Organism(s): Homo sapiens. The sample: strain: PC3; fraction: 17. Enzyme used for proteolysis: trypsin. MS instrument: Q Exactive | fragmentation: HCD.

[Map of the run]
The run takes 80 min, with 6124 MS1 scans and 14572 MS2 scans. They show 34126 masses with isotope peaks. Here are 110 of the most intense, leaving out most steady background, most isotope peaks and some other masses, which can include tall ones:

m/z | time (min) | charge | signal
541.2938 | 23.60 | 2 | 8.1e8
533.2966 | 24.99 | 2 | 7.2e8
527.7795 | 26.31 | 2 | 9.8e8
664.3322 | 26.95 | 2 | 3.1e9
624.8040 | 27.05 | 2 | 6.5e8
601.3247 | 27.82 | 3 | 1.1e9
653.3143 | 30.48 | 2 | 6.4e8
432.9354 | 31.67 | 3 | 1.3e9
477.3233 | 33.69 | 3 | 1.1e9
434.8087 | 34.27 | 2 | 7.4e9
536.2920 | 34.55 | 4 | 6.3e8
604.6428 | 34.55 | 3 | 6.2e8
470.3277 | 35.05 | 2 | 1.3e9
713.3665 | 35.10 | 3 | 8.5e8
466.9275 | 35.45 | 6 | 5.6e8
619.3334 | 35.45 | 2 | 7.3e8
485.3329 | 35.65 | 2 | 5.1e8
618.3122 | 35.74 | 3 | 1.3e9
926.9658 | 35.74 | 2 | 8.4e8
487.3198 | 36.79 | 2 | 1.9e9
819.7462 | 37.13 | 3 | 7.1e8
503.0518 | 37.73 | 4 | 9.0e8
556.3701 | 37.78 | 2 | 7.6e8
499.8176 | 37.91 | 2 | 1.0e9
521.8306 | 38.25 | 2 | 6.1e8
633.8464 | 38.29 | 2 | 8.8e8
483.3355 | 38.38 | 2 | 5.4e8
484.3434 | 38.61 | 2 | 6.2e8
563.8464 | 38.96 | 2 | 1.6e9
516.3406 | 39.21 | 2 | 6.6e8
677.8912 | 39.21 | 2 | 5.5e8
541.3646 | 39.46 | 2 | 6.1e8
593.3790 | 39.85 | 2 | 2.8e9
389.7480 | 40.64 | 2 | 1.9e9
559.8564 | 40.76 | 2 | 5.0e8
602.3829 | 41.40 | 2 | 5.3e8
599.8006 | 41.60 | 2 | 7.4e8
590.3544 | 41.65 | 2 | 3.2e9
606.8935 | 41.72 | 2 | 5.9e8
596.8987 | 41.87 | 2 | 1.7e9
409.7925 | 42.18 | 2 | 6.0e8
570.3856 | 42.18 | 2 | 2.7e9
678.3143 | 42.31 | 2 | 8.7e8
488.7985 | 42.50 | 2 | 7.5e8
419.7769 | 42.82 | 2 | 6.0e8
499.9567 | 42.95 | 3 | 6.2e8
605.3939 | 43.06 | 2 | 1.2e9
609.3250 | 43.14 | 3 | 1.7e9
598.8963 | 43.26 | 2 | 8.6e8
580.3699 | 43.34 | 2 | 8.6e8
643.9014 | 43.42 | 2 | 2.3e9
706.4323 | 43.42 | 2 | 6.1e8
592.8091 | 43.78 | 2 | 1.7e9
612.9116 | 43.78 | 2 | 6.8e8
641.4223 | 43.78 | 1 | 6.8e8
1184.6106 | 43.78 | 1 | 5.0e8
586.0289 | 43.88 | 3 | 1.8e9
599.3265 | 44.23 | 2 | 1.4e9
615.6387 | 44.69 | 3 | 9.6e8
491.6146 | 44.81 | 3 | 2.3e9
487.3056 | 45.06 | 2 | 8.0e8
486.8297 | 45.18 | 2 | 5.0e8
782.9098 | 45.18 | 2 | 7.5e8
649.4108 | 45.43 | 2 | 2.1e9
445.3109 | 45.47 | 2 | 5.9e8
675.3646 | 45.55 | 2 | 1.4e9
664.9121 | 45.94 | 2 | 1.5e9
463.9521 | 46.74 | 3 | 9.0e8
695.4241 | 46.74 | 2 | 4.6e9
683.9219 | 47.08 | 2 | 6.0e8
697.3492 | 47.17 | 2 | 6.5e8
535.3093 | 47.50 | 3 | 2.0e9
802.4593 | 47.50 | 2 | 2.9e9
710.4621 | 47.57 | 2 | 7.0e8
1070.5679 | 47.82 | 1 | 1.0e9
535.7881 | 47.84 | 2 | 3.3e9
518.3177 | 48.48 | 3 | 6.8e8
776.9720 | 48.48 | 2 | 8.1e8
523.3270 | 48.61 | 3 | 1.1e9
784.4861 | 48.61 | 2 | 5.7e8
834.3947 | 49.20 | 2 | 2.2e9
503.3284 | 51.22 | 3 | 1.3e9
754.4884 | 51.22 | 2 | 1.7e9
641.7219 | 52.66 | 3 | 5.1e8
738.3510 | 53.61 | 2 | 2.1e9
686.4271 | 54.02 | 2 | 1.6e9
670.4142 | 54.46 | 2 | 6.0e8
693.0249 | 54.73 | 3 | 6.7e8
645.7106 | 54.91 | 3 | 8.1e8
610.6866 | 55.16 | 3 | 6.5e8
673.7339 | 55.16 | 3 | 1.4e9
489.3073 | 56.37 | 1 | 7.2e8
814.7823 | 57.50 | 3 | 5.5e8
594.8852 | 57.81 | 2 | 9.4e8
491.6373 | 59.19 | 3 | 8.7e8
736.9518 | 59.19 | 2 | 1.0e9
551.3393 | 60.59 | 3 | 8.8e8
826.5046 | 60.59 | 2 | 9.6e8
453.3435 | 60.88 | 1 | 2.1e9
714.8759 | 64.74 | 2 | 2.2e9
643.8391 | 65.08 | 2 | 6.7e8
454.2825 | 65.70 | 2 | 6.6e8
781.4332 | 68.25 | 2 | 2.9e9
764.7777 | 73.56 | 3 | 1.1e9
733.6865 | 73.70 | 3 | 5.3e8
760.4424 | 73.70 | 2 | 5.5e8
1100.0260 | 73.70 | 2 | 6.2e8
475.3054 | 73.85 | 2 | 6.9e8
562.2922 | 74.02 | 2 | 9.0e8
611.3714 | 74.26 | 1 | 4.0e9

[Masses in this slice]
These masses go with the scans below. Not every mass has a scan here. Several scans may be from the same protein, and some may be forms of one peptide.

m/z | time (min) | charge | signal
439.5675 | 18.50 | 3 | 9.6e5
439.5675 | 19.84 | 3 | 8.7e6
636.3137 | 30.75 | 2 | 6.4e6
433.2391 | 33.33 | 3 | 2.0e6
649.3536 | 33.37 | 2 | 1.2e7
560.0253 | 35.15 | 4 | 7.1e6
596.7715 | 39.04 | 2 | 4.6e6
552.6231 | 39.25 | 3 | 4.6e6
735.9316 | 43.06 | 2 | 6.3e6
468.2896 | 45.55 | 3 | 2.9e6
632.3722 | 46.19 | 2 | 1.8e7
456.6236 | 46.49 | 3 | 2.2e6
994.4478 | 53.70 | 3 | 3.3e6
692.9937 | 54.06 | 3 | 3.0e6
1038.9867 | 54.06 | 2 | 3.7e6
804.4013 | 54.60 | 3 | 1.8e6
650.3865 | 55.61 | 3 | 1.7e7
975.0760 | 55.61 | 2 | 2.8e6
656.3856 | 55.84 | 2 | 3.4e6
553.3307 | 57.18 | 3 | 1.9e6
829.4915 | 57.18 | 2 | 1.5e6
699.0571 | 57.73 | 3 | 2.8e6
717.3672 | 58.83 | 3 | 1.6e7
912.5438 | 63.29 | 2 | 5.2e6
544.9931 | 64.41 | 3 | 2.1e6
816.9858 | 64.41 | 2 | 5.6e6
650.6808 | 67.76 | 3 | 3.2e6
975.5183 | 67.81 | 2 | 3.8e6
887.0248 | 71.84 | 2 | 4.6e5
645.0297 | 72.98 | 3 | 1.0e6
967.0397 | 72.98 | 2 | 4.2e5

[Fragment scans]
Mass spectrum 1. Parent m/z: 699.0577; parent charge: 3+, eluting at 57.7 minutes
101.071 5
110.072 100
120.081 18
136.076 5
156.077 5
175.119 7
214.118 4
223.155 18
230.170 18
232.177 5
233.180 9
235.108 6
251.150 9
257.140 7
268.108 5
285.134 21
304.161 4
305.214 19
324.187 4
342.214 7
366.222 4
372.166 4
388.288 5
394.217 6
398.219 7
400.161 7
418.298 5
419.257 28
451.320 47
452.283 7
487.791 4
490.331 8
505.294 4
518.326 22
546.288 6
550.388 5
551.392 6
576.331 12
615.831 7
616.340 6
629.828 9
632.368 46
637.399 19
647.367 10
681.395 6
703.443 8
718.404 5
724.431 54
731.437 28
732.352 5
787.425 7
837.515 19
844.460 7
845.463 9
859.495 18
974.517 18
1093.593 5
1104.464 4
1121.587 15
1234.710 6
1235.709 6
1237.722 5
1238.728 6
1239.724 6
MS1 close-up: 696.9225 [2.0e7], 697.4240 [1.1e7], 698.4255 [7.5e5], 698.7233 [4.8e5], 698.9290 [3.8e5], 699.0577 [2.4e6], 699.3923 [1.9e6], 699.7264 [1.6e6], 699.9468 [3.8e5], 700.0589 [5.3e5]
Best candidate: [+304.2071]-NVNVQN[+0.9840]FHISWK[+304.2071]
Estimated confidence: almost certain, 99%
Peaks accounted for: 101.07 (Imm-Q), 110.07 (Imm-H), 120.08 (Imm-F), 214.12 (internal VN), 223.16 (internal HI-CO), 251.15 (internal HI), 257.14 (internal FH-CO), 285.13 (internal FH), 305.21 (intact tag), 398.22 (internal FHI), 400.16 (internal N[+0.9840]FH), 419.26 (b1), 451.32 (y1), 487.79 (y5++), 490.33 (a2), 518.33 (b2), 629.83 (b8++), 632.37 (b3), 637.40 (y2), 703.44 (a4), 724.43 (y3), 731.44 (b4), 837.52 (y4), 859.50 (b5), 974.52 (b6), 1093.59 (a7), 1121.59 (b7)

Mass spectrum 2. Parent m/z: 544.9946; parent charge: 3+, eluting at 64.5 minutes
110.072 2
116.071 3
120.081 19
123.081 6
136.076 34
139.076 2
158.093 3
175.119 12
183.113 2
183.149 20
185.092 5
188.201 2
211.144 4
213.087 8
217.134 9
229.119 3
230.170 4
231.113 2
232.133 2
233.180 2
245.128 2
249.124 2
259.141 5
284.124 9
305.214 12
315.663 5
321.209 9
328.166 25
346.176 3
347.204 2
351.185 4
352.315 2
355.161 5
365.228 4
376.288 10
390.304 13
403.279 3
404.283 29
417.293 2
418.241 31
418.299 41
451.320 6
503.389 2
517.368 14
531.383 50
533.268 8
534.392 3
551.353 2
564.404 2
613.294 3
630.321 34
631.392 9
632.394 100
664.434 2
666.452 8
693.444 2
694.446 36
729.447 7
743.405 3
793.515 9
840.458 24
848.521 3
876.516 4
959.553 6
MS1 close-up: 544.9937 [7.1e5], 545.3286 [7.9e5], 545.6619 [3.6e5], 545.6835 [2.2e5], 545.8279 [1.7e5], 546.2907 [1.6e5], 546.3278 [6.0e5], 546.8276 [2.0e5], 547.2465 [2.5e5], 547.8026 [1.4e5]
Best candidate: [+304.2071]-IIYVPLPDAATR
Estimated confidence: almost certain, 99%
Peaks accounted for: 136.08 (Imm-Y), 158.09 (y1-NH3), 175.12 (y1), 183.15 (internal PL-CO), 185.09 (internal PD-CO), 211.14 (internal PL), 213.09 (internal PD), 259.14 (y2-NH3), 284.12 (internal PDA), 305.21 (intact tag), 315.66 (y6++), 347.20 (y3), 355.16 (internal PDAA), 390.30 (a1), 418.24 (y4), 418.30 (b1), 503.39 (a2), 531.38 (b2), 533.27 (y5), 613.29 (y6-NH3), 630.32 (y6), 666.45 (a3), 694.45 (b3), 743.41 (y7), 793.52 (b4), 840.46 (y8)

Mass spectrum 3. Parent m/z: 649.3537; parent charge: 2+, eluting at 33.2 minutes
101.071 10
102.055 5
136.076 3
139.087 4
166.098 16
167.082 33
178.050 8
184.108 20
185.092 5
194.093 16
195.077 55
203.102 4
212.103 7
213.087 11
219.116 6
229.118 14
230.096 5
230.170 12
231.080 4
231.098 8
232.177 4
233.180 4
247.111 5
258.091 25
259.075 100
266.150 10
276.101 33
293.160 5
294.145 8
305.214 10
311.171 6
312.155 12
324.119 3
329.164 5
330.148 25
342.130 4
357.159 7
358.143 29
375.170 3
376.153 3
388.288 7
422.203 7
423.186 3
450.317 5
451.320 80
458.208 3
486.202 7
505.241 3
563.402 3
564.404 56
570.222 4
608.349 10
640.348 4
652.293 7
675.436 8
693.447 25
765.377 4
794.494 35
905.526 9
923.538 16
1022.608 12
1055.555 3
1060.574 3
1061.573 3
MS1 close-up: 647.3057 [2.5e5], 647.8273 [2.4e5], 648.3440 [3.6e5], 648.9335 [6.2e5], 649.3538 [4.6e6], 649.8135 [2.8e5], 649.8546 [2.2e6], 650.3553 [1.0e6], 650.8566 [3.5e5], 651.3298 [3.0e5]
Best candidate: QM[+15.9949]VETELK[+304.2071]
Estimated confidence: almost certain, 99%
Peaks accounted for: 101.07 (a1), 102.06 (Imm-E), 203.10 (internal ET-CO), 212.10 (b2-CH4SO), 213.09 (internal ET-H2O), 219.12 (internal M[+15.9949]V-CO), 229.12 (internal VE), 231.10 (internal ET), 247.11 (internal M[+15.9949]V), 258.09 (b2-H2O), 259.08 (b2-NH3), 276.10 (b2), 305.21 (intact tag), 311.17 (b3-CH4SO), 357.16 (b3-H2O), 358.14 (b3-NH3), 375.17 (b3), 376.15 (internal M[+15.9949]VE), 451.32 (y1), 486.20 (b4-H2O), 564.40 (y2), 640.35 (prec-H2O++), 675.44 (y3-H2O), 693.45 (y3), 794.49 (y4), 905.53 (y5-H2O), 923.54 (y5), 1022.61 (y6)

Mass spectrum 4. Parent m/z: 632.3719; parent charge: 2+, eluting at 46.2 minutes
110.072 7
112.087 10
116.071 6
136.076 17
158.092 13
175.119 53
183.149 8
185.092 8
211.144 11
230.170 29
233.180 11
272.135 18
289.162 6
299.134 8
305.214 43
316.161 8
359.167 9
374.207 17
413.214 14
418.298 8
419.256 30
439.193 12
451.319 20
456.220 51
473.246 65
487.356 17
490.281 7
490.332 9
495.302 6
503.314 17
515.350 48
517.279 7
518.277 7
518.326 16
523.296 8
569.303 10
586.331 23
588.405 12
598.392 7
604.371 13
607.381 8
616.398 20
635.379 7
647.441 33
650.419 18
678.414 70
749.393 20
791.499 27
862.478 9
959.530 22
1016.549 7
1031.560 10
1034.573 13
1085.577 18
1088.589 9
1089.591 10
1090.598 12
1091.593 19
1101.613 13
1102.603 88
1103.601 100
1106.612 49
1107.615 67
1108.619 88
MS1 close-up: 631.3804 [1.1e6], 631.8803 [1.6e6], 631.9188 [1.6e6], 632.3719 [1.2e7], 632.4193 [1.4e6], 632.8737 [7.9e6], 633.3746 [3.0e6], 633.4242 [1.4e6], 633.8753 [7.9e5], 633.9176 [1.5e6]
Best candidate: [+304.2071]-PLYIPSNR
Estimated confidence: almost certain, 99%
Peaks accounted for: 112.09 (Imm-R-NH3), 136.08 (Imm-Y), 158.09 (y1-NH3), 175.12 (y1), 272.14 (y2-NH3), 289.16 (y2), 299.13 (internal PSN), 305.21 (intact tag), 359.17 (y3-NH3), 374.21 (internal YIP), 456.22 (y4-NH3), 473.25 (y4), 487.36 (a2), 515.35 (b2), 569.30 (y5-NH3), 586.33 (y5), 650.42 (a3), 678.41 (b3), 749.39 (y6), 791.50 (b4), 862.48 (y7)

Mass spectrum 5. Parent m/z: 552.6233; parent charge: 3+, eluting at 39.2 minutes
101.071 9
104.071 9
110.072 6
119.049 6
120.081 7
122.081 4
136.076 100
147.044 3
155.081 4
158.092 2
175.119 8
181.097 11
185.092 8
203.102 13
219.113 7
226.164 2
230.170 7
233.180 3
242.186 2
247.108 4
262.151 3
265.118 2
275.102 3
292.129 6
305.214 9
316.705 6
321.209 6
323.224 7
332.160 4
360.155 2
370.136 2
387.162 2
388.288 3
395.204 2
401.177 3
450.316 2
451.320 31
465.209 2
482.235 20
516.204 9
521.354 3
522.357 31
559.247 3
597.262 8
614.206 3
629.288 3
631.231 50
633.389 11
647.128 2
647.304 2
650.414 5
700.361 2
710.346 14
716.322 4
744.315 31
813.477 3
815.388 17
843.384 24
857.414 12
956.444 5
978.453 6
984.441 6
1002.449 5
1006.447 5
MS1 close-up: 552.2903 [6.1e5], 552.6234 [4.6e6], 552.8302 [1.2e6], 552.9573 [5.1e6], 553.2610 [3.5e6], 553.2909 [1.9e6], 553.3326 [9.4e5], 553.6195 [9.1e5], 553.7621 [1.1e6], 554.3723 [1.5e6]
Best candidate: DDREDLVYQAK[+304.2071]
Estimated confidence: almost certain, 99%
Peaks accounted for: 101.07 (Imm-Q), 136.08 (Imm-Y), 226.16 (y1++), 292.13 (internal YQ), 305.21 (intact tag), 370.14 (b3-NH3), 387.16 (b3), 401.18 (internal DRE), 451.32 (y1), 516.20 (b4), 522.36 (y2), 559.25 (b9-NH3++), 614.21 (b5-NH3), 631.23 (b5), 633.39 (y3-NH3), 650.41 (y3), 716.32 (a6), 744.32 (b6), 813.48 (y4), 815.39 (a7), 843.38 (b7), 978.45 (a8), 1006.45 (b8)

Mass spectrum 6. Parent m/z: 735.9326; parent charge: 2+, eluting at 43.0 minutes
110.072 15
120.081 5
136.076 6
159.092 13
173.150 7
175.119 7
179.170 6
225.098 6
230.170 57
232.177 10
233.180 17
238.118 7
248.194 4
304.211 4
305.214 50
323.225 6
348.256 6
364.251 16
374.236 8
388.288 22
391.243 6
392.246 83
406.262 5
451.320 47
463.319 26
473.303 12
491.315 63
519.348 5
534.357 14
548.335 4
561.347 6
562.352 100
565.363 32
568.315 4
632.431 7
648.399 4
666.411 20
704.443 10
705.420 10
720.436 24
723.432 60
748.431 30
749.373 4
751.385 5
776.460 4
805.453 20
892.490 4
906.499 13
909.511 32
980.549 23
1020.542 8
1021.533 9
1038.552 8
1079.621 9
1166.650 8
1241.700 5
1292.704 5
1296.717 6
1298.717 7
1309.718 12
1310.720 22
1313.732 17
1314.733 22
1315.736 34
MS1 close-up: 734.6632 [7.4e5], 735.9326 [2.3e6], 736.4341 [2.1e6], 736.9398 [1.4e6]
Best candidate: [+304.2071]-SVAWGTNK[+304.2071]
Estimated confidence: almost certain, 99%
Peaks accounted for: 159.09 (Imm-W), 305.21 (intact tag), 364.25 (a1), 392.25 (b1), 451.32 (y1), 463.32 (a2), 473.30 (b2-H2O), 491.32 (b2), 534.36 (a3), 548.34 (y2-NH3), 562.35 (b3), 565.36 (y2), 648.40 (y3-H2O), 666.41 (y3), 705.42 (y4-H2O), 720.44 (a4), 723.43 (y4), 748.43 (b4), 805.45 (b5), 892.49 (y5-NH3), 906.50 (b6), 909.51 (y5), 980.55 (y6), 1020.54 (b7), 1079.62 (y7)

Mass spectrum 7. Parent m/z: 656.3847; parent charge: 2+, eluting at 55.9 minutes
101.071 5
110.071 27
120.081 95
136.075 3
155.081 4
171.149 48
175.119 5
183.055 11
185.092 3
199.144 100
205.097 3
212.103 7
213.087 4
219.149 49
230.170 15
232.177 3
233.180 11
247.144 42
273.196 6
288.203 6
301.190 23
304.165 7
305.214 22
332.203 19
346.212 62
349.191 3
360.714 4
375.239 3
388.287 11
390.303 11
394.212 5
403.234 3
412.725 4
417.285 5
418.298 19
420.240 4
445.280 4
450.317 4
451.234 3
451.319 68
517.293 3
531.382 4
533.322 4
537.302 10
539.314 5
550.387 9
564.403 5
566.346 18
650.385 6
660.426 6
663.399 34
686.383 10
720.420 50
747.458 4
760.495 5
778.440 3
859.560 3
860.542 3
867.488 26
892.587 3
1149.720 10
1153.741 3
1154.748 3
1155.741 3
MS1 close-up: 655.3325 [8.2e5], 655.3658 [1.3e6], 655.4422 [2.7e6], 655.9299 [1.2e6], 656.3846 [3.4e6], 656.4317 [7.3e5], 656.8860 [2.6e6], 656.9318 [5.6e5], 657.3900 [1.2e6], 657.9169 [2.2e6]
Best candidate: VVFVFGPDK[+304.2071]
Estimated confidence: almost certain, 99%
Peaks accounted for: 120.08 (Imm-F), 155.08 (internal GP), 171.15 (a2), 185.09 (internal PD-CO), 199.14 (b2), 205.10 (internal FG), 213.09 (internal PD), 219.15 (internal VF-CO), 247.14 (internal VF), 304.17 (internal VFG), 305.21 (intact tag), 346.21 (b3), 360.71 (y4++), 394.21 (internal FVF), 417.29 (a4), 445.28 (b4), 451.23 (internal FVFG), 451.32 (y1), 566.35 (y2), 663.40 (y3), 720.42 (y4), 867.49 (y5)

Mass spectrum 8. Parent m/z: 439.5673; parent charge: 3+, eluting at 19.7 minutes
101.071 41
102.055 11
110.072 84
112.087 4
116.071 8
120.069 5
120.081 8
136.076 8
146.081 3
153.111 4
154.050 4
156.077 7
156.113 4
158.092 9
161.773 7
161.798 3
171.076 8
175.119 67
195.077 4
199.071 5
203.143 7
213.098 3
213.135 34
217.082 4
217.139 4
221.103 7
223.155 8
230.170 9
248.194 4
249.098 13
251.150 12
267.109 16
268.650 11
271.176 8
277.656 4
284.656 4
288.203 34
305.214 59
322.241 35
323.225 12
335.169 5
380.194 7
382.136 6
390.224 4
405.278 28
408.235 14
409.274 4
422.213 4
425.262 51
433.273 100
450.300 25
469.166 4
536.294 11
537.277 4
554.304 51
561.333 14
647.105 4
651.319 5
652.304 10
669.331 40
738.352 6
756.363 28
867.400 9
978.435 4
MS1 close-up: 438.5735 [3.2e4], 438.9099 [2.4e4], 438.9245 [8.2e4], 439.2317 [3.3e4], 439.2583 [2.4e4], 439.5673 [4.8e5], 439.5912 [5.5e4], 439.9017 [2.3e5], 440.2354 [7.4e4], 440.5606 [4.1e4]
Best candidate: [+304.2071]-QQSN[+0.9840]EHLR
Estimated confidence: almost certain, 99%
Peaks accounted for: 101.07 (Imm-Q), 102.06 (Imm-E), 110.07 (Imm-H), 112.09 (Imm-R-NH3), 158.09 (y1-NH3), 175.12 (y1), 213.14 (y3++), 223.16 (internal HL-CO), 249.10 (internal EH-H2O), 251.15 (internal HL), 267.11 (internal EH), 268.65 (y4-H2O++), 271.18 (y2-NH3), 277.66 (y4++), 288.20 (y2), 305.21 (intact tag), 335.17 (y5++), 380.19 (internal EHL), 382.14 (internal N[+0.9840]EH), 405.28 (a1), 408.24 (y3-NH3), 425.26 (y3), 433.27 (b1), 469.17 (internal SN[+0.9840]EH), 536.29 (y4-H2O), 537.28 (y4-NH3), 554.30 (y4), 561.33 (b2), 651.32 (y5-H2O), 652.30 (y5-NH3), 669.33 (y5), 738.35 (y6-H2O), 756.36 (y6), 867.40 (y7-NH3)

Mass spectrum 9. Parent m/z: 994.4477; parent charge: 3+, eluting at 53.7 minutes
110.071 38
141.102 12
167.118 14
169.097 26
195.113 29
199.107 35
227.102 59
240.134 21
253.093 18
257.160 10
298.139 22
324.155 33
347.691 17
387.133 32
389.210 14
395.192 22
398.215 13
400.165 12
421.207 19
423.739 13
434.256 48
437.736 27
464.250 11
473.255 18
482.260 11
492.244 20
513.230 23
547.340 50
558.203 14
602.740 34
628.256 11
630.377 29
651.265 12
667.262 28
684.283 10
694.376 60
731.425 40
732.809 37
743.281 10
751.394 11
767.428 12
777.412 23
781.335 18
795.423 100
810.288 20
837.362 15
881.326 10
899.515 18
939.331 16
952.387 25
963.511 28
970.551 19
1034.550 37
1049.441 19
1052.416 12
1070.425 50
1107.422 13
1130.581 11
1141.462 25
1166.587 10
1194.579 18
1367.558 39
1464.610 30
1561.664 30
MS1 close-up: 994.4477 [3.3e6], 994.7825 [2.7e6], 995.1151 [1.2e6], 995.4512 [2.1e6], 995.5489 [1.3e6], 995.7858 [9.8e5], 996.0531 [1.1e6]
Best candidate: [+304.2071]-ELM[+15.9949]TPAAC[+57.0215]PEPPPEAPTEDDHDEL
Estimated confidence: almost certain, 99%
Peaks accounted for: 110.07 (Imm-H), 141.10 (internal PA-CO), 167.12 (internal PP-CO), 169.10 (internal PA), 195.11 (internal PP), 199.11 (internal TP), 227.10 (internal PE), 240.13 (internal PAA), 253.09 (internal DH), 298.14 (internal PEA), 324.16 (internal PEP), 387.13 (internal C[+57.0215]PE), 395.19 (internal PPEA), 400.17 (internal PAAC[+57.0215]), 421.21 (internal PEPP), 434.26 (b1), 492.24 (internal PPPEA), 513.23 (y4), 547.34 (b2), 558.20 (internal PTEDD), 628.26 (y5), 630.38 (b3-CH4SO), 684.28 (y12++), 694.38 (b3), 731.43 (b4-CH4SO), 732.81 (y13++), 743.28 (y6), 767.43 (a4), 777.41 (b4-H2O), 781.34 (y14++), 795.42 (b4), 899.52 (b6-CH4SO), 963.51 (b6), 970.55 (b7-CH4SO), 1034.55 (b7), 1052.42 (y9-H2O), 1070.43 (y9), 1130.58 (b8-CH4SO), 1141.46 (y10), 1166.59 (a8), 1194.58 (b8), 1367.56 (y12), 1464.61 (y13), 1561.66 (y14)

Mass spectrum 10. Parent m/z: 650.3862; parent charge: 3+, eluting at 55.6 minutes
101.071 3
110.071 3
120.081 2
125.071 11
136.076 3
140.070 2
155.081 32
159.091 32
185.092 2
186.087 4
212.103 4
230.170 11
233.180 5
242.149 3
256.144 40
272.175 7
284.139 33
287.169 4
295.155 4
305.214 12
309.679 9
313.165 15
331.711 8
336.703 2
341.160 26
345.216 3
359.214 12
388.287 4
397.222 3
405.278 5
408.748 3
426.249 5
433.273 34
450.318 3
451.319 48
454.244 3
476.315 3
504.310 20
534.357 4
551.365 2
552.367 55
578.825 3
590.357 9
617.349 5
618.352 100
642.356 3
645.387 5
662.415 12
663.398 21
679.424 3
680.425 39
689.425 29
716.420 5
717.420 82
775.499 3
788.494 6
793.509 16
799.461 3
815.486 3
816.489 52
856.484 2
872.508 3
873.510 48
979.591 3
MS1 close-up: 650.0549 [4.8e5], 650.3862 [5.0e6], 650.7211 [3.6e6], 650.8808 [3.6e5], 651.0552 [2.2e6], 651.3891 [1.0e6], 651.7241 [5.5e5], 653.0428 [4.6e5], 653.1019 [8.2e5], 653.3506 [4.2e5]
Best candidate: [+304.2071]-QANVVGPWIQTK[+304.2071]
Estimated confidence: almost certain, 99%
Peaks accounted for: 101.07 (Imm-Q), 155.08 (internal GP), 159.09 (Imm-W), 186.09 (internal AN), 242.15 (internal IQ), 256.14 (internal PW-CO), 284.14 (internal PW), 305.21 (intact tag), 331.71 (y3-H2O++), 341.16 (internal GPW), 397.22 (internal PWI), 405.28 (a1), 433.27 (b1), 451.32 (y1), 454.24 (internal GPWI), 476.32 (a2), 504.31 (b2), 534.36 (y2-H2O), 552.37 (y2), 590.36 (a3), 618.35 (b3), 662.42 (y3-H2O), 663.40 (y3-NH3), 680.43 (y3), 689.43 (a4), 717.42 (b4), 775.50 (y4-H2O), 788.49 (a5), 793.51 (y4), 799.46 (b5-NH3), 816.49 (b5), 856.48 (b6-NH3), 873.51 (b6), 979.59 (y5)

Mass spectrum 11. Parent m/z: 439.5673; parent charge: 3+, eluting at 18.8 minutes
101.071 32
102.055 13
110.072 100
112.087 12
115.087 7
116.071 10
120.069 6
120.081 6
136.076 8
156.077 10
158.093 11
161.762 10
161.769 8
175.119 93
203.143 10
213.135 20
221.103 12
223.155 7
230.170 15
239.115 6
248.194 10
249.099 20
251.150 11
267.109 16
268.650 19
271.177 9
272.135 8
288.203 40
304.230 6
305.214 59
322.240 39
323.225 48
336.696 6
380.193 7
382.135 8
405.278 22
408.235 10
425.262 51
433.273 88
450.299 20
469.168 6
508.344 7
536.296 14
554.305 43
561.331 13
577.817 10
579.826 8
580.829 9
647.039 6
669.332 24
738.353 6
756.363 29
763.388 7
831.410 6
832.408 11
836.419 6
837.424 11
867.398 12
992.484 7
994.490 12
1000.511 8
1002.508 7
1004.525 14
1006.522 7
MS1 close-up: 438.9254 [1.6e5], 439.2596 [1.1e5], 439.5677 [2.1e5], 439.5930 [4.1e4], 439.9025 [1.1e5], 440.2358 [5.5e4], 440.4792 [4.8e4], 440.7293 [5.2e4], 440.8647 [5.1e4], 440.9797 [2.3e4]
The same precursor as scan 8. The peaks in common include scan 8's b2, y1, y2, y3, y3++, y4, y5 and y6.
Best candidate: [+304.2071]-QQSN[+0.9840]EHLR
Estimated confidence: almost certain, 99%
Peaks accounted for: 101.07 (Imm-Q), 102.06 (Imm-E), 110.07 (Imm-H), 112.09 (Imm-R-NH3), 158.09 (y1-NH3), 175.12 (y1), 213.14 (y3++), 223.16 (internal HL-CO), 239.12 (internal EH-CO), 249.10 (internal EH-H2O), 251.15 (internal HL), 267.11 (internal EH), 268.65 (y4-H2O++), 271.18 (y2-NH3), 288.20 (y2), 305.21 (intact tag), 380.19 (internal EHL), 382.14 (internal N[+0.9840]EH), 405.28 (a1), 408.24 (y3-NH3), 425.26 (y3), 433.27 (b1), 469.17 (internal SN[+0.9840]EH), 536.30 (y4-H2O), 554.31 (y4), 561.33 (b2), 669.33 (y5), 738.35 (y6-H2O), 756.36 (y6), 763.39 (b4), 867.40 (y7-NH3)

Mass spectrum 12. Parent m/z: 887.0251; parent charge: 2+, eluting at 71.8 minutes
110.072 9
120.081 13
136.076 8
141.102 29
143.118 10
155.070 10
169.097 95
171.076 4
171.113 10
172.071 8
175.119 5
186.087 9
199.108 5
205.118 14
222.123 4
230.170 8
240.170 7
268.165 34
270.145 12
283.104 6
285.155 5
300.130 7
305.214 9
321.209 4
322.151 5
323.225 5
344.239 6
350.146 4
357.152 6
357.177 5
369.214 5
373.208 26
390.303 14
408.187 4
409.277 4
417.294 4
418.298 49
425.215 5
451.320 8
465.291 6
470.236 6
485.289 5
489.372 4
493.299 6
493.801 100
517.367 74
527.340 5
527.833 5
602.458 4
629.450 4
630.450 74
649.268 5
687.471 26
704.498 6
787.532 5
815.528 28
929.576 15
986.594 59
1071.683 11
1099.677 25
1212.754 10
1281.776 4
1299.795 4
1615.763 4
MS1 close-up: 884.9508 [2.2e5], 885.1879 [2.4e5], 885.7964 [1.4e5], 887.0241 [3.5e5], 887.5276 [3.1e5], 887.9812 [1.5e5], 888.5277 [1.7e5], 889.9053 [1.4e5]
Best candidate: [+304.2071]-LVIGQNGILSTPAVS
Estimated confidence: almost certain, 99%
Peaks accounted for: 141.10 (internal PA-CO), 143.12 (internal IG-CO), 169.10 (internal PA), 171.11 (internal IG), 172.07 (internal NG), 186.09 (internal GQ), 199.11 (internal TP), 205.12 (y2), 268.17 (internal PAV), 270.15 (internal TPA), 285.16 (internal NGI), 300.13 (internal GQN), 305.21 (intact tag), 357.15 (internal GQNG), 357.18 (internal STPA), 369.21 (internal TPAV), 373.21 (y4), 390.30 (a1), 418.30 (b1), 489.37 (a2), 517.37 (b2), 602.46 (a3), 630.45 (b3), 687.47 (b4), 787.53 (a5), 815.53 (b5), 929.58 (b6), 986.59 (b7), 1071.68 (a8), 1099.68 (b8), 1212.75 (b9), 1281.78 (b10-H2O), 1299.80 (b10)

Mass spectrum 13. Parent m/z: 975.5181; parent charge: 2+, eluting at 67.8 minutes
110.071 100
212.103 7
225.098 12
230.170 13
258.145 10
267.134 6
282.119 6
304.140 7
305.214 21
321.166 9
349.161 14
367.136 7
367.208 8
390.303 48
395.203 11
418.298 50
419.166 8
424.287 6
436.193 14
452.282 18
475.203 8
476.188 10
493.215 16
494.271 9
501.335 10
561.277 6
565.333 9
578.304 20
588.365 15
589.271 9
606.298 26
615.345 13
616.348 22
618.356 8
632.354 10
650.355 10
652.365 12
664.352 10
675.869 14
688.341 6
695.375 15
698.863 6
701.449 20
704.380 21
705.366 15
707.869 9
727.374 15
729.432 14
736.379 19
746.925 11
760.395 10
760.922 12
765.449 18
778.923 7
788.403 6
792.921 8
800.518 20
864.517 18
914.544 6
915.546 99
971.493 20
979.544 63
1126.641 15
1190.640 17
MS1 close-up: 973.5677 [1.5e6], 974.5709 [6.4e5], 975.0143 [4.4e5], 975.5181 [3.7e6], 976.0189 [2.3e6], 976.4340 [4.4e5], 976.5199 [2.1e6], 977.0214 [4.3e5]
Best candidate: [+304.2071]-IM[+15.9949]SLVDPNHSGLVTF
Estimated confidence: almost certain, 99%
Peaks accounted for: 110.07 (Imm-H), 212.10 (internal PN), 225.10 (internal HS), 258.15 (internal SGL), 267.13 (y2), 282.12 (internal HSG), 305.21 (intact tag), 349.16 (internal PNH), 390.30 (a1), 395.20 (internal HSGL), 418.30 (b1), 436.19 (internal PNHS), 493.22 (internal PNHSG), 501.34 (b2-CH4SO), 565.33 (b2), 588.37 (b3-CH4SO), 606.30 (internal PNHSGL), 652.37 (b3), 664.35 (b9++), 698.86 (b10-H2O++), 701.45 (b4-CH4SO), 707.87 (b10++), 727.37 (b11-H2O++), 736.38 (b11++), 760.40 (y7), 765.45 (b4), 792.92 (b12++), 800.52 (b5-CH4SO), 864.52 (b5), 915.55 (b6-CH4SO), 971.49 (y9), 979.54 (b6), 1126.64 (b8-CH4SO), 1190.64 (b8)

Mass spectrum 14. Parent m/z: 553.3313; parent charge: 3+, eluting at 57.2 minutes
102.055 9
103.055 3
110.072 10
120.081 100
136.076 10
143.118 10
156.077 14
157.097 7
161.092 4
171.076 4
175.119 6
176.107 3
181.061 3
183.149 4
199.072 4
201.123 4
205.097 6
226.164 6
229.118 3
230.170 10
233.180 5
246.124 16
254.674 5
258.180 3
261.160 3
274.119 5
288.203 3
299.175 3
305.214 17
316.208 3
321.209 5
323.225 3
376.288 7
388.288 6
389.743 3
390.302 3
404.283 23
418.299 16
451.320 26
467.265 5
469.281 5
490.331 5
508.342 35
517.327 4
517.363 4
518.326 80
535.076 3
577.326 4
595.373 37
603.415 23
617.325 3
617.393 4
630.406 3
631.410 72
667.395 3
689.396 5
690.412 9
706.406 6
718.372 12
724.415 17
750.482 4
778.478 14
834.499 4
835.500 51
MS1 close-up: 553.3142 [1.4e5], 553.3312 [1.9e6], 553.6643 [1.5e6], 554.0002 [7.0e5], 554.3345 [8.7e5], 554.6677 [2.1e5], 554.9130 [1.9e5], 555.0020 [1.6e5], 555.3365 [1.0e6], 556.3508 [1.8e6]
Best candidate: [+304.2071]-VNIFGVESGK[+304.2071]
Estimated confidence: almost certain, 99%
Peaks accounted for: 102.06 (Imm-E), 120.08 (Imm-F), 157.10 (internal GV), 201.12 (internal VE-CO), 205.10 (internal FG), 226.16 (y1++), 229.12 (internal VE), 254.67 (y2++), 261.16 (internal IF), 305.21 (intact tag), 376.29 (a1), 404.28 (b1), 451.32 (y1), 490.33 (a2), 508.34 (y2), 518.33 (b2), 595.37 (y3), 603.42 (a3), 631.41 (b3), 706.41 (y4-H2O), 724.42 (y4), 750.48 (a4), 778.48 (b4), 835.50 (b5)

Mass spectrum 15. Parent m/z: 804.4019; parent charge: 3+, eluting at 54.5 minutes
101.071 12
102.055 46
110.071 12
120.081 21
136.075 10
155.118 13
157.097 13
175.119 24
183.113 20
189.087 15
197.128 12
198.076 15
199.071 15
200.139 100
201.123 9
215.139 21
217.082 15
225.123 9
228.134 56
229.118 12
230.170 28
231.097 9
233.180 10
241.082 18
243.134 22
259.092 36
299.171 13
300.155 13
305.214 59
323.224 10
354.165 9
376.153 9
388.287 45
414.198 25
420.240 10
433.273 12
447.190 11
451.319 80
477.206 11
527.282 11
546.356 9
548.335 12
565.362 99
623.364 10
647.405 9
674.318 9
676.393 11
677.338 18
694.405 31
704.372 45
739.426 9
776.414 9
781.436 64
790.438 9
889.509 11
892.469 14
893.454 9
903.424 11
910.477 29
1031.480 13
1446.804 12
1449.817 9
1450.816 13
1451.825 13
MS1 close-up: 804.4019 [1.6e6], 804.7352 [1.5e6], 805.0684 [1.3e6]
Best candidate: NIADLM[+15.9949]TQAGVEELESENK[+304.2071]
Estimated confidence: almost certain, 99%
Peaks accounted for: 101.07 (Imm-Q), 102.06 (Imm-E), 157.10 (internal GV), 189.09 (internal ES-CO), 199.07 (internal ES-H2O), 200.14 (a2), 201.12 (internal DL-CO), 215.14 (internal EL-CO), 217.08 (internal ES), 225.12 (internal EL-H2O), 228.13 (b2), 229.12 (internal DL), 231.10 (internal EE-CO), 241.08 (internal EE-H2O), 243.13 (internal EL), 259.09 (internal EE), 299.17 (b3), 300.16 (internal IAD), 305.21 (intact tag), 376.15 (internal DLM[+15.9949]), 414.20 (b4), 447.19 (internal ADLM[+15.9949]), 451.32 (y1), 527.28 (b5), 548.34 (y2-NH3), 565.36 (y2), 674.32 (b6), 676.39 (y3-H2O), 694.41 (y3), 781.44 (y4), 892.47 (y5-H2O), 893.45 (y5-NH3), 903.42 (b8), 910.48 (y5), 1031.48 (b10)

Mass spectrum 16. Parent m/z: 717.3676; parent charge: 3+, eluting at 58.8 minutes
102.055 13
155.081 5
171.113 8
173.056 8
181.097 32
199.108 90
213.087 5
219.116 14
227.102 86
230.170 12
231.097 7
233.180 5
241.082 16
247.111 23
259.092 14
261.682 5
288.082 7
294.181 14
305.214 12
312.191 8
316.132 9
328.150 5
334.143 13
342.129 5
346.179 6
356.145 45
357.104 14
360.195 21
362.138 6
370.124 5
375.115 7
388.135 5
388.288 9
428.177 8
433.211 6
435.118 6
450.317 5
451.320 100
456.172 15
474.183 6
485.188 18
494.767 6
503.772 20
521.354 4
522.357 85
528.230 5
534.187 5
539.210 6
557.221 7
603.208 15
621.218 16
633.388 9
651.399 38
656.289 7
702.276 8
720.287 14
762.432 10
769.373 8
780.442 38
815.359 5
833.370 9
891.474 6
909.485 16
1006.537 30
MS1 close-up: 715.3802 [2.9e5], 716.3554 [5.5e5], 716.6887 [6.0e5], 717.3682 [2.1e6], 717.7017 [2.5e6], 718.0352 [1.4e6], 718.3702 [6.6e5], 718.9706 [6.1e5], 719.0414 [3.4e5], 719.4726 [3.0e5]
Best candidate: DGDSVM[+15.9949]VLPTIPEEEAK[+304.2071]
Estimated confidence: almost certain, 99%
Peaks accounted for: 102.06 (Imm-E), 171.11 (internal PT-CO), 173.06 (b2), 181.10 (internal PT-H2O), 199.11 (internal PT), 219.12 (internal VM[+15.9949]-CO), 227.10 (internal PE), 231.10 (internal EE-CO), 241.08 (internal EE-H2O), 247.11 (internal VM[+15.9949]), 259.09 (internal EE), 261.68 (y2++), 288.08 (b3), 294.18 (internal LPT-H2O), 305.21 (intact tag), 312.19 (internal LPT), 316.13 (internal SVM[+15.9949]-H2O), 334.14 (internal SVM[+15.9949]), 346.18 (internal VM[+15.9949]V), 356.15 (internal PEE), 357.10 (b4-H2O), 360.20 (internal M[+15.9949]VL), 370.12 (internal EEE-H2O), 375.12 (b4), 388.14 (internal EEE), 433.21 (internal SVM[+15.9949]V), 451.32 (y1), 456.17 (b5-H2O), 474.18 (b5), 485.19 (internal PEEE), 494.77 (y6-H2O++), 503.77 (y6++), 522.36 (y2), 557.22 (b6-CH4SO), 603.21 (b6-H2O), 621.22 (b6), 633.39 (y3-H2O), 651.40 (y3), 656.29 (b7-CH4SO), 702.28 (b7-H2O), 720.29 (b7), 762.43 (y4-H2O), 769.37 (b8-CH4SO), 780.44 (y4), 815.36 (b8-H2O), 833.37 (b8), 891.47 (y5-H2O), 909.49 (y5), 1006.54 (y6)

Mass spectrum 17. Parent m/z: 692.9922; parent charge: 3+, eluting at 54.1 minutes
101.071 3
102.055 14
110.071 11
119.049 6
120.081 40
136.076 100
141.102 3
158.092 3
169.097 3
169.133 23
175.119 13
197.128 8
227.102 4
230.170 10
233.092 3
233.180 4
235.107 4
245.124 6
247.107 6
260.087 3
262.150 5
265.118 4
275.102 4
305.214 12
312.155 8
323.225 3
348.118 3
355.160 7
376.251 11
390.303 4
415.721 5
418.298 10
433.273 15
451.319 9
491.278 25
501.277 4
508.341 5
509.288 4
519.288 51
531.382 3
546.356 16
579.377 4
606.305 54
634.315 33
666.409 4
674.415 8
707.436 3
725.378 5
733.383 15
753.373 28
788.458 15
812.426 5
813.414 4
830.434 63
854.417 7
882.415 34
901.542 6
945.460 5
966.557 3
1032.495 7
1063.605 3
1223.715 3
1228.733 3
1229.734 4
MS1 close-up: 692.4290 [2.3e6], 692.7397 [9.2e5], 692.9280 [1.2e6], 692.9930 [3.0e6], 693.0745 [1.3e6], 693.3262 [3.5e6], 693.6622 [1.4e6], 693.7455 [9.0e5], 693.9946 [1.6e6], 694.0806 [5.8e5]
Best candidate: [+304.2071]-ADN[+0.9840]FEYSDPVDGSISR
Estimated confidence: almost certain, 99%
Peaks accounted for: 102.06 (Imm-E), 120.08 (Imm-F), 136.08 (Imm-Y), 158.09 (y1-NH3), 169.13 (internal PV-CO), 175.12 (y1), 197.13 (internal PV), 245.12 (y2-NH3), 260.09 (internal DGS), 262.15 (y2), 305.21 (intact tag), 312.16 (internal DPV), 376.25 (b1), 415.72 (y8++), 491.28 (b2), 501.28 (y5-H2O), 519.29 (y5), 606.31 (b3), 634.32 (y6), 725.38 (a4), 733.38 (y7), 753.37 (b4), 812.43 (y8-H2O), 813.41 (y8-NH3), 830.43 (y8), 854.42 (a5), 882.42 (b5), 945.46 (y9), 1032.50 (y10)

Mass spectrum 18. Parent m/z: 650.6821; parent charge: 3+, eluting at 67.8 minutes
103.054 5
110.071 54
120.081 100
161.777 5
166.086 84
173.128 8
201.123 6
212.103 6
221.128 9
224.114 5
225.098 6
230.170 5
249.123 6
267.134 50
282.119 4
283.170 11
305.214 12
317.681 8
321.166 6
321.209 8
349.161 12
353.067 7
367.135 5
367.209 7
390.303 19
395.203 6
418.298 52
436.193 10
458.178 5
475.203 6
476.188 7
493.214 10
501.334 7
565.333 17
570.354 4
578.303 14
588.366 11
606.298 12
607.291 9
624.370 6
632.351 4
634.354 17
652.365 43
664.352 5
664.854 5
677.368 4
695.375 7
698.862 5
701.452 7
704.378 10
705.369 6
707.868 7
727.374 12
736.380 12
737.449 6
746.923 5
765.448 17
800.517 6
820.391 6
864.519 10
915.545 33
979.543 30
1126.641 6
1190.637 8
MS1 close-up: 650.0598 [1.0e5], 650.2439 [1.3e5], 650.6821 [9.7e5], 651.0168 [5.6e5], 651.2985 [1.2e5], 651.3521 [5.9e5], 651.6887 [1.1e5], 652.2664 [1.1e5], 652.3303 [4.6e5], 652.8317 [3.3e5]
The same neutral mass as scan 13, in a different charge state and at about the same time. Shared peaks include that scan's b4, b5, b6, b8, b9++, b10++, b11++ and y2.
Best candidate: [+304.2071]-IM[+15.9949]SLVDPNHSGLVTF
Estimated confidence: almost certain, 99%
Peaks accounted for: 110.07 (Imm-H), 120.08 (Imm-F), 166.09 (y1), 173.13 (internal SL-CO), 201.12 (internal SL), 212.10 (internal PN), 225.10 (internal HS), 249.12 (y2-H2O), 267.13 (y2), 282.12 (internal HSG), 305.21 (intact tag), 349.16 (internal PNH), 390.30 (a1), 395.20 (internal HSGL), 418.30 (b1), 436.19 (internal PNHS), 493.21 (internal PNHSG), 501.33 (b2-CH4SO), 565.33 (b2), 588.37 (b3-CH4SO), 606.30 (internal PNHSGL), 624.37 (a3), 634.35 (b3-H2O), 652.37 (b3), 664.35 (b9++), 664.85 (b9++ iso1), 698.86 (b10-H2O++), 701.45 (b4-CH4SO), 707.87 (b10++), 727.37 (b11-H2O++), 736.38 (b11++), 737.45 (a4), 765.45 (b4), 800.52 (b5-CH4SO), 864.52 (b5), 915.55 (b6-CH4SO), 979.54 (b6), 1126.64 (b8-CH4SO), 1190.64 (b8)

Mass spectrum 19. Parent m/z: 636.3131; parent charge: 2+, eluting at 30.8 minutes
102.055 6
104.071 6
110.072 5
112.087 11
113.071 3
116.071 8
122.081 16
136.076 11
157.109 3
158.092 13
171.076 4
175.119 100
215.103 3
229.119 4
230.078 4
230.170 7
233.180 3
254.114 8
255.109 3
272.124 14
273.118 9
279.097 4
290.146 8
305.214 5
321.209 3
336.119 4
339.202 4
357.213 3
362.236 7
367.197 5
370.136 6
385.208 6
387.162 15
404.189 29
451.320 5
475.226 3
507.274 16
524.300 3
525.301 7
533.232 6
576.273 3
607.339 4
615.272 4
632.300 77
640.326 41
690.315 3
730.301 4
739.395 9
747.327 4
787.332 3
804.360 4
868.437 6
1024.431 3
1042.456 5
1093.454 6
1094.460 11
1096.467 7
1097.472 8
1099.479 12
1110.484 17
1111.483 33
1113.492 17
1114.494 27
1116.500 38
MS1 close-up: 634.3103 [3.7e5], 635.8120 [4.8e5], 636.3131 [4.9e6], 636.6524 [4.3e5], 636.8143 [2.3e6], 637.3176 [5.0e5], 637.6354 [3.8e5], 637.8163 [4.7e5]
Best candidate: [+304.2071]-GYDVENDR
Estimated confidence: almost certain, 99%
Peaks accounted for: 102.06 (Imm-E), 112.09 (Imm-R-NH3), 136.08 (Imm-Y), 157.11 (y1-H2O), 158.09 (y1-NH3), 175.12 (y1), 215.10 (internal DV), 229.12 (internal VE), 230.08 (internal ND), 273.12 (y2-NH3), 279.10 (internal YD), 290.15 (y2), 305.21 (intact tag), 362.24 (b1), 387.16 (y3-NH3), 404.19 (y3), 525.30 (b2), 533.23 (y4), 615.27 (y5-NH3), 632.30 (y5), 640.33 (b3), 730.30 (y6-NH3), 739.40 (b4), 747.33 (y6), 868.44 (b5)

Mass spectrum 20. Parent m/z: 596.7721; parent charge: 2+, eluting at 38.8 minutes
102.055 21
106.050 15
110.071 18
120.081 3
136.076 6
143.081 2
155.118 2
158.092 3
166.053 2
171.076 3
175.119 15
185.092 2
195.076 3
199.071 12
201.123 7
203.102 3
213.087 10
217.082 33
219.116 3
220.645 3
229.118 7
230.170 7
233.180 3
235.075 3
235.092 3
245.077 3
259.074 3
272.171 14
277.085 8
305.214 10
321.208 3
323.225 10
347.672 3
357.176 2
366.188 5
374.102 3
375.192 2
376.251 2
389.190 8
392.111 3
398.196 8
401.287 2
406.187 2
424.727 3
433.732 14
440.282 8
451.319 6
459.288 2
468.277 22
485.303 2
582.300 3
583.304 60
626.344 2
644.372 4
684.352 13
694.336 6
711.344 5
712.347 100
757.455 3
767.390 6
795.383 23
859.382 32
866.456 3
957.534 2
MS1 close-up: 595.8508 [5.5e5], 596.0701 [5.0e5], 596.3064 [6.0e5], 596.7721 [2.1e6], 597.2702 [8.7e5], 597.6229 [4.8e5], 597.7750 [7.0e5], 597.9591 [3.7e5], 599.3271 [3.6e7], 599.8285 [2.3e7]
Best candidate: [+304.2071]-YDEM[+15.9949]VES
Estimated confidence: almost certain, 99%
Peaks accounted for: 102.06 (Imm-E), 106.05 (y1), 136.08 (Imm-Y), 201.12 (internal VE-CO), 217.08 (y2-H2O), 229.12 (internal VE), 235.09 (y2), 245.08 (internal DE), 259.07 (internal EM[+15.9949]-H2O), 277.09 (internal EM[+15.9949]), 305.21 (intact tag), 374.10 (internal DEM[+15.9949]-H2O), 392.11 (internal DEM[+15.9949]), 440.28 (a1), 468.28 (b1), 583.30 (b2), 684.35 (a3), 694.34 (b3-H2O), 712.35 (b3), 795.38 (b4-CH4SO), 859.38 (b4)

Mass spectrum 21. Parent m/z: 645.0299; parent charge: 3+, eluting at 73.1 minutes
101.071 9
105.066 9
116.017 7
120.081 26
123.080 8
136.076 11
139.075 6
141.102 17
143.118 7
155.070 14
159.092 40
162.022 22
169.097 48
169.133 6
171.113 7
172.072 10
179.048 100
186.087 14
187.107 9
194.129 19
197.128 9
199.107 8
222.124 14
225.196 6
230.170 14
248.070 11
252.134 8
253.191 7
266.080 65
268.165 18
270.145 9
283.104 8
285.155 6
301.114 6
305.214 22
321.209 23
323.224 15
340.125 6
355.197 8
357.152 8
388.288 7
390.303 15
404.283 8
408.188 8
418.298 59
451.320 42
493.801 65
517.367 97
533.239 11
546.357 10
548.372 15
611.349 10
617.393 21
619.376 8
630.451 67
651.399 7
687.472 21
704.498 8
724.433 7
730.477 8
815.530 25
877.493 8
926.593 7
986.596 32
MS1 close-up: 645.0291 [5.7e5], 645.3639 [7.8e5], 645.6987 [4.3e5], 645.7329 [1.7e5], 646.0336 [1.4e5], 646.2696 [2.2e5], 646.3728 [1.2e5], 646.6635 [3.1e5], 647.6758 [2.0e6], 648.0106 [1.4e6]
Against scan 12, this peptide measures about 160.03 Da heavier. The peaks in common include scan 12's b1, b2, b3, b4, b5 and b7. Shifted by that mass: scan 12's y4 to 533.24 (y5 here).
Best candidate: [+304.2071]-LVIGQNGILSTPAVSC[+57.0215]
Estimated confidence: almost certain, 99%
Peaks accounted for: 101.07 (Imm-Q), 141.10 (internal PA-CO), 143.12 (internal IG-CO), 169.10 (internal PA), 171.11 (internal IG), 172.07 (internal NG), 179.05 (y1), 186.09 (internal GQ), 187.11 (internal VS), 199.11 (internal TP), 248.07 (y2-H2O), 252.13 (internal TPA-H2O), 266.08 (y2), 268.17 (internal PAV), 270.15 (internal TPA), 285.16 (internal NGI), 305.21 (intact tag), 355.20 (internal PAVS), 357.15 (internal GQNG), 390.30 (a1), 418.30 (b1), 517.37 (b2), 533.24 (y5), 630.45 (b3), 687.47 (b4), 815.53 (b5), 986.60 (b7)

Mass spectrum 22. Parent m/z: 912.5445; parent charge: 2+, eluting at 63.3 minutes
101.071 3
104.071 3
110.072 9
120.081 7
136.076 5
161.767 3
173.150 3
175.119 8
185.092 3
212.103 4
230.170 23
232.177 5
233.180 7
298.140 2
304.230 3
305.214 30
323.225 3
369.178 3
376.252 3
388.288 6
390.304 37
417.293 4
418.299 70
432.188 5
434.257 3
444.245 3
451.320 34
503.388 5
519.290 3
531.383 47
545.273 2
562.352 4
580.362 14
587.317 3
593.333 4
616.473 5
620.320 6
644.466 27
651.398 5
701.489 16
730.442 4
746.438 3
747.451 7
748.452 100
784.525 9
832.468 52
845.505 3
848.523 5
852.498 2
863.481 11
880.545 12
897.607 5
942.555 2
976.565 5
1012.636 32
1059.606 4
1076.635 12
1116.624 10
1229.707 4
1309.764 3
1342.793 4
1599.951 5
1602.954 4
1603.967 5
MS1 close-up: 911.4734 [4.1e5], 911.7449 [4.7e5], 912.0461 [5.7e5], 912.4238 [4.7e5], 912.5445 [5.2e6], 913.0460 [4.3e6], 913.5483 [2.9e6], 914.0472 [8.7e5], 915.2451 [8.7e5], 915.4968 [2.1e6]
Best candidate: [+304.2071]-ILLGM[+15.9949]LDPAEK[+304.2071]
Estimated confidence: almost certain, 99%
Peaks accounted for: 298.14 (internal PAE), 305.21 (intact tag), 390.30 (a1), 418.30 (b1), 451.32 (y1), 503.39 (a2), 531.38 (b2), 562.35 (y2-H2O), 580.36 (y2), 616.47 (a3), 644.47 (b3), 651.40 (y3), 701.49 (b4), 730.44 (y4-H2O), 748.45 (y4), 784.53 (b5-CH4SO), 848.52 (b5), 863.48 (y5), 880.55 (prec-CH4SO++), 897.61 (b6-CH4SO), 976.57 (y6), 1012.64 (b7-CH4SO), 1059.61 (y7-CH4SO), 1076.64 (b7), 1116.62 (y8-CH4SO), 1229.71 (y9-CH4SO), 1309.76 (b10-CH4SO), 1342.79 (y10-CH4SO)

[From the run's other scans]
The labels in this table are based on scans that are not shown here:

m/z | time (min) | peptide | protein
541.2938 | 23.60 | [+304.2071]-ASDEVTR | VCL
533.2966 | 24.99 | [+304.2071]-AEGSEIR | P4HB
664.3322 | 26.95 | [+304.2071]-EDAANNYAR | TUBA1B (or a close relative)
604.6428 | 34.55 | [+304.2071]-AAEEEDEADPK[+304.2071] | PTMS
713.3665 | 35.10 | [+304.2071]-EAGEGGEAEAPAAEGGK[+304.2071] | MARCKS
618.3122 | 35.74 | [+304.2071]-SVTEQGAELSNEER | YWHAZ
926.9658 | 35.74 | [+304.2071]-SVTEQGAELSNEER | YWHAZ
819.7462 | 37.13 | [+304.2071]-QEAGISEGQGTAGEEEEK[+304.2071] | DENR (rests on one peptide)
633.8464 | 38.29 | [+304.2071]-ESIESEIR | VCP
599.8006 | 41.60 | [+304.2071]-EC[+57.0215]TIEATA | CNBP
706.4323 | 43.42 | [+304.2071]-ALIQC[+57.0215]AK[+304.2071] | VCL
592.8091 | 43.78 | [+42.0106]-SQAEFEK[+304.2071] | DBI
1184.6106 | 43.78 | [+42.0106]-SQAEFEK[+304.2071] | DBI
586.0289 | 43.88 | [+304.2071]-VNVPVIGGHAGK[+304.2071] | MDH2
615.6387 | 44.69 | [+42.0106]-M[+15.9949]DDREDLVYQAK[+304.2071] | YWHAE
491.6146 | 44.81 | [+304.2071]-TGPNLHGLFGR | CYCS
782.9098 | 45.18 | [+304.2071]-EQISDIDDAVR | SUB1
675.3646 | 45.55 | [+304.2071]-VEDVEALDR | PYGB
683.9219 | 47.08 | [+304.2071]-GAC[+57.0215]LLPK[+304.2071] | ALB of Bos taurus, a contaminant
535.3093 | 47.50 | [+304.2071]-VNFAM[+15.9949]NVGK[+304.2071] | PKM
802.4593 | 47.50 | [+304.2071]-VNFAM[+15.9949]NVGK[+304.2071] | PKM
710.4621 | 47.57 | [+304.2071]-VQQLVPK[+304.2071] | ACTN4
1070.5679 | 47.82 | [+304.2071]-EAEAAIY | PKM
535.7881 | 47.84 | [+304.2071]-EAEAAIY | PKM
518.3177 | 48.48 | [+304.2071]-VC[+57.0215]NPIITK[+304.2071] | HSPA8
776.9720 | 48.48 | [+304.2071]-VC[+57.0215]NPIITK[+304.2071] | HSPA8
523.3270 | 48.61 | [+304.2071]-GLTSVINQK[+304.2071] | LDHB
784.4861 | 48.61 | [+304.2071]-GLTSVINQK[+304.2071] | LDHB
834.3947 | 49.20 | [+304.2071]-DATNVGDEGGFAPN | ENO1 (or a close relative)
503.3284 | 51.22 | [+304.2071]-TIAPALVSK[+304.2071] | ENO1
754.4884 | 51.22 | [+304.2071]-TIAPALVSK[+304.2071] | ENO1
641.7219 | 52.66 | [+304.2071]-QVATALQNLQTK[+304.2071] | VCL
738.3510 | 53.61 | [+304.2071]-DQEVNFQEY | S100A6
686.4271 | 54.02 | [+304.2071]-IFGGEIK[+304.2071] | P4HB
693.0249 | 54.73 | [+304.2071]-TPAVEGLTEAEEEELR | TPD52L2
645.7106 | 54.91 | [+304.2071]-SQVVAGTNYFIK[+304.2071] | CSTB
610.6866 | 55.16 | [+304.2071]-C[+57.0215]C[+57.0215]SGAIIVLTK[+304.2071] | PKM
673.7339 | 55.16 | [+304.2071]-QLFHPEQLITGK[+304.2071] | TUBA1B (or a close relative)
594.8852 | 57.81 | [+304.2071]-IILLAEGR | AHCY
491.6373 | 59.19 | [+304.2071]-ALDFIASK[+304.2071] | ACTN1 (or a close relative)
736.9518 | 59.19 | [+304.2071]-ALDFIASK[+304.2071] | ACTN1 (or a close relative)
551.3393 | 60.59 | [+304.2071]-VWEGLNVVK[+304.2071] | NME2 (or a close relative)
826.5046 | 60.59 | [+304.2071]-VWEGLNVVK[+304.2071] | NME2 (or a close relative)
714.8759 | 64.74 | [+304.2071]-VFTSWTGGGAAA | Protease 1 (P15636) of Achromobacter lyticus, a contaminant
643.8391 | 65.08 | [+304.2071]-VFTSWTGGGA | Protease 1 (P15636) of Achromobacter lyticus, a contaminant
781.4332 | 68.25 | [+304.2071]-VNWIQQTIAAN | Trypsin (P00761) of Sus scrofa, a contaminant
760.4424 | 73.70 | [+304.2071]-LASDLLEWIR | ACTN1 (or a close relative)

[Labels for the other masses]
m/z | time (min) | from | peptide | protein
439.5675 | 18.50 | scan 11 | [+304.2071]-QQSN[+0.9840]EHLR | ACTN4
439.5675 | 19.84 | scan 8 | [+304.2071]-QQSN[+0.9840]EHLR | ACTN4
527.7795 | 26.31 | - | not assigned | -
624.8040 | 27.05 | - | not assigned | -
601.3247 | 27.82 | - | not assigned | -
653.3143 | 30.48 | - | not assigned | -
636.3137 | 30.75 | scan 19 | [+304.2071]-GYDVENDR | ACTN4
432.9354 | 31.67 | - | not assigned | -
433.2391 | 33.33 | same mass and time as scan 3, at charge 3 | QM[+15.9949]VETELK[+304.2071] | YWHAE
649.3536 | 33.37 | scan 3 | QM[+15.9949]VETELK[+304.2071] | YWHAE
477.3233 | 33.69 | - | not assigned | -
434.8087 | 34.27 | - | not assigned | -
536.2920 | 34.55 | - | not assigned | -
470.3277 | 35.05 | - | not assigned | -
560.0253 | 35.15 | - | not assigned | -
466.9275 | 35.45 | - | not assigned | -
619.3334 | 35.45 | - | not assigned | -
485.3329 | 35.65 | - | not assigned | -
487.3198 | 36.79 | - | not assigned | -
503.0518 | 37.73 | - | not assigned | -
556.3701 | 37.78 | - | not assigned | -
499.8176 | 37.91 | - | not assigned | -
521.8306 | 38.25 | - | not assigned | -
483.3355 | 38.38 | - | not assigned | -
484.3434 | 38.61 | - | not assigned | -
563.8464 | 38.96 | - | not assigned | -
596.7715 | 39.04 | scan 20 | [+304.2071]-YDEM[+15.9949]VES | YWHAE
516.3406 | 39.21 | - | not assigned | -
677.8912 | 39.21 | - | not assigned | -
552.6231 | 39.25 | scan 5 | DDREDLVYQAK[+304.2071] | YWHAE
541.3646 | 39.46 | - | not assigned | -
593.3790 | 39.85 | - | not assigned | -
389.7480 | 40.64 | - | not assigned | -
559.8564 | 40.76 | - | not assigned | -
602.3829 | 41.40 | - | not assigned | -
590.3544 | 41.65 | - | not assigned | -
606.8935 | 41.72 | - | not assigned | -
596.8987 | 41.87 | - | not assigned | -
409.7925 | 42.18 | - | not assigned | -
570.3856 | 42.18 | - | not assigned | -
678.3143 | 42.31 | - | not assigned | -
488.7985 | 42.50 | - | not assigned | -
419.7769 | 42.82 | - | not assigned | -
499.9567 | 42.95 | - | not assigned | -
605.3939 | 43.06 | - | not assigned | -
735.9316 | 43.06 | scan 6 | [+304.2071]-SVAWGTNK[+304.2071] | SKIC8
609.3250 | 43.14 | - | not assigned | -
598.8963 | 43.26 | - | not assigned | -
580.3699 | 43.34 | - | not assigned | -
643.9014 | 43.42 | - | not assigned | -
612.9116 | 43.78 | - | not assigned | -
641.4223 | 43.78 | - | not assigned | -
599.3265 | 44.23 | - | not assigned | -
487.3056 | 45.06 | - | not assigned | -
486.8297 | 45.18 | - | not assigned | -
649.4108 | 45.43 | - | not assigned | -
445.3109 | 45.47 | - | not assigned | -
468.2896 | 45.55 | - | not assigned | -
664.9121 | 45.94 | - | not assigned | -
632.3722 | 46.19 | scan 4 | [+304.2071]-PLYIPSNR | PRKCSH
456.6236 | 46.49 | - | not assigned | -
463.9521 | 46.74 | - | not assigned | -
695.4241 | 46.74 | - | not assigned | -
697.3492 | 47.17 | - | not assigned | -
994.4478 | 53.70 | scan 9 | [+304.2071]-ELM[+15.9949]TPAAC[+57.0215]PEPPPEAPTEDDHDEL | PRKCSH
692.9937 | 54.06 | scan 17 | [+304.2071]-ADN[+0.9840]FEYSDPVDGSISR | PGM1
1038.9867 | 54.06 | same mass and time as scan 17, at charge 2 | [+304.2071]-ADN[+0.9840]FEYSDPVDGSISR | PGM1
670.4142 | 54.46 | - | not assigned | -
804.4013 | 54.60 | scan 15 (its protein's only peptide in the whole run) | NIADLM[+15.9949]TQAGVEELESENK[+304.2071] | HSBP1 (rests on one peptide)
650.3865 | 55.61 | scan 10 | [+304.2071]-QANVVGPWIQTK[+304.2071] | ACTN4
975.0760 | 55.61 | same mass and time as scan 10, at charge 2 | [+304.2071]-QANVVGPWIQTK[+304.2071] | ACTN4
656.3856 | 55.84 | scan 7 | VVFVFGPDK[+304.2071] | PRDX6
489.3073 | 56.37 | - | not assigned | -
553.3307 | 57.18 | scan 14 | [+304.2071]-VNIFGVESGK[+304.2071] | SKIC8
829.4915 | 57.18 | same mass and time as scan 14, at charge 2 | [+304.2071]-VNIFGVESGK[+304.2071] | SKIC8
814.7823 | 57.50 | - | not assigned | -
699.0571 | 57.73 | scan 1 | [+304.2071]-NVNVQN[+0.9840]FHISWK[+304.2071] | ACTN4
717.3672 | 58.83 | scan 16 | DGDSVM[+15.9949]VLPTIPEEEAK[+304.2071] | PRDX6
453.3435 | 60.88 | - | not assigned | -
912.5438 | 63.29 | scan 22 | [+304.2071]-ILLGM[+15.9949]LDPAEK[+304.2071] | PRDX6
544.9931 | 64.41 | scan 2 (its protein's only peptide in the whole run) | [+304.2071]-IIYVPLPDAATR | AFG2A (rests on one peptide)
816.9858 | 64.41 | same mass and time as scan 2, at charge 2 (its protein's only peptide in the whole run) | [+304.2071]-IIYVPLPDAATR | AFG2A (rests on one peptide)
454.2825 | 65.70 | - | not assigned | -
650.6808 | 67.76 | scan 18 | [+304.2071]-IM[+15.9949]SLVDPNHSGLVTF | ACTN4
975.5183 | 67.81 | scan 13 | [+304.2071]-IM[+15.9949]SLVDPNHSGLVTF | ACTN4
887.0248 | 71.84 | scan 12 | [+304.2071]-LVIGQNGILSTPAVS | PGM1
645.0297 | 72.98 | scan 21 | [+304.2071]-LVIGQNGILSTPAVSC[+57.0215] | PGM1
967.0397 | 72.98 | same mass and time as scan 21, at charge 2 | [+304.2071]-LVIGQNGILSTPAVSC[+57.0215] | PGM1
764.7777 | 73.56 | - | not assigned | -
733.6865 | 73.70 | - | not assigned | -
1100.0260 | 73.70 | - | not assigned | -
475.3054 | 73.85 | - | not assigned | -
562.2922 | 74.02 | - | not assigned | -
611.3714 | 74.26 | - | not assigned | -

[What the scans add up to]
- Scans 1, 8, 10, 11, 13, 18 and 19: 5 peptides of Alpha-actinin-4 (ACTN4, O43707). These scans cover residues 182-193, 644-651, 657-668, 798-805 and 814-828 of its 911 residues.
- Scans 3, 5 and 20: 3 peptides of 14-3-3 protein epsilon (YWHAE, P62258). These scans cover residues 2-12, 20-26 and 87-94 of its 255 residues.
- Scans 4 and 9: 2 peptides of Glucosidase 2 subunit beta (PRKCSH, P14314). These scans cover residues 84-91 and 505-528 of its 528 residues.
- Scans 6 and 14: 2 peptides of Superkiller complex protein 8 (SKIC8, Q9GZS3). These scans cover residues 21-28 and 130-139 of its 305 residues.
- Scans 7, 16 and 22: 3 peptides of Peroxiredoxin-6 (PRDX6, P30041). These scans cover residues 112-122, 133-141 and 183-199 of its 224 residues.
- Scans 12, 17 and 21: 3 peptides of Phosphoglucomutase-1 (PGM1, P36871). These scans cover residues 86-101 and 471-486 of its 562 residues.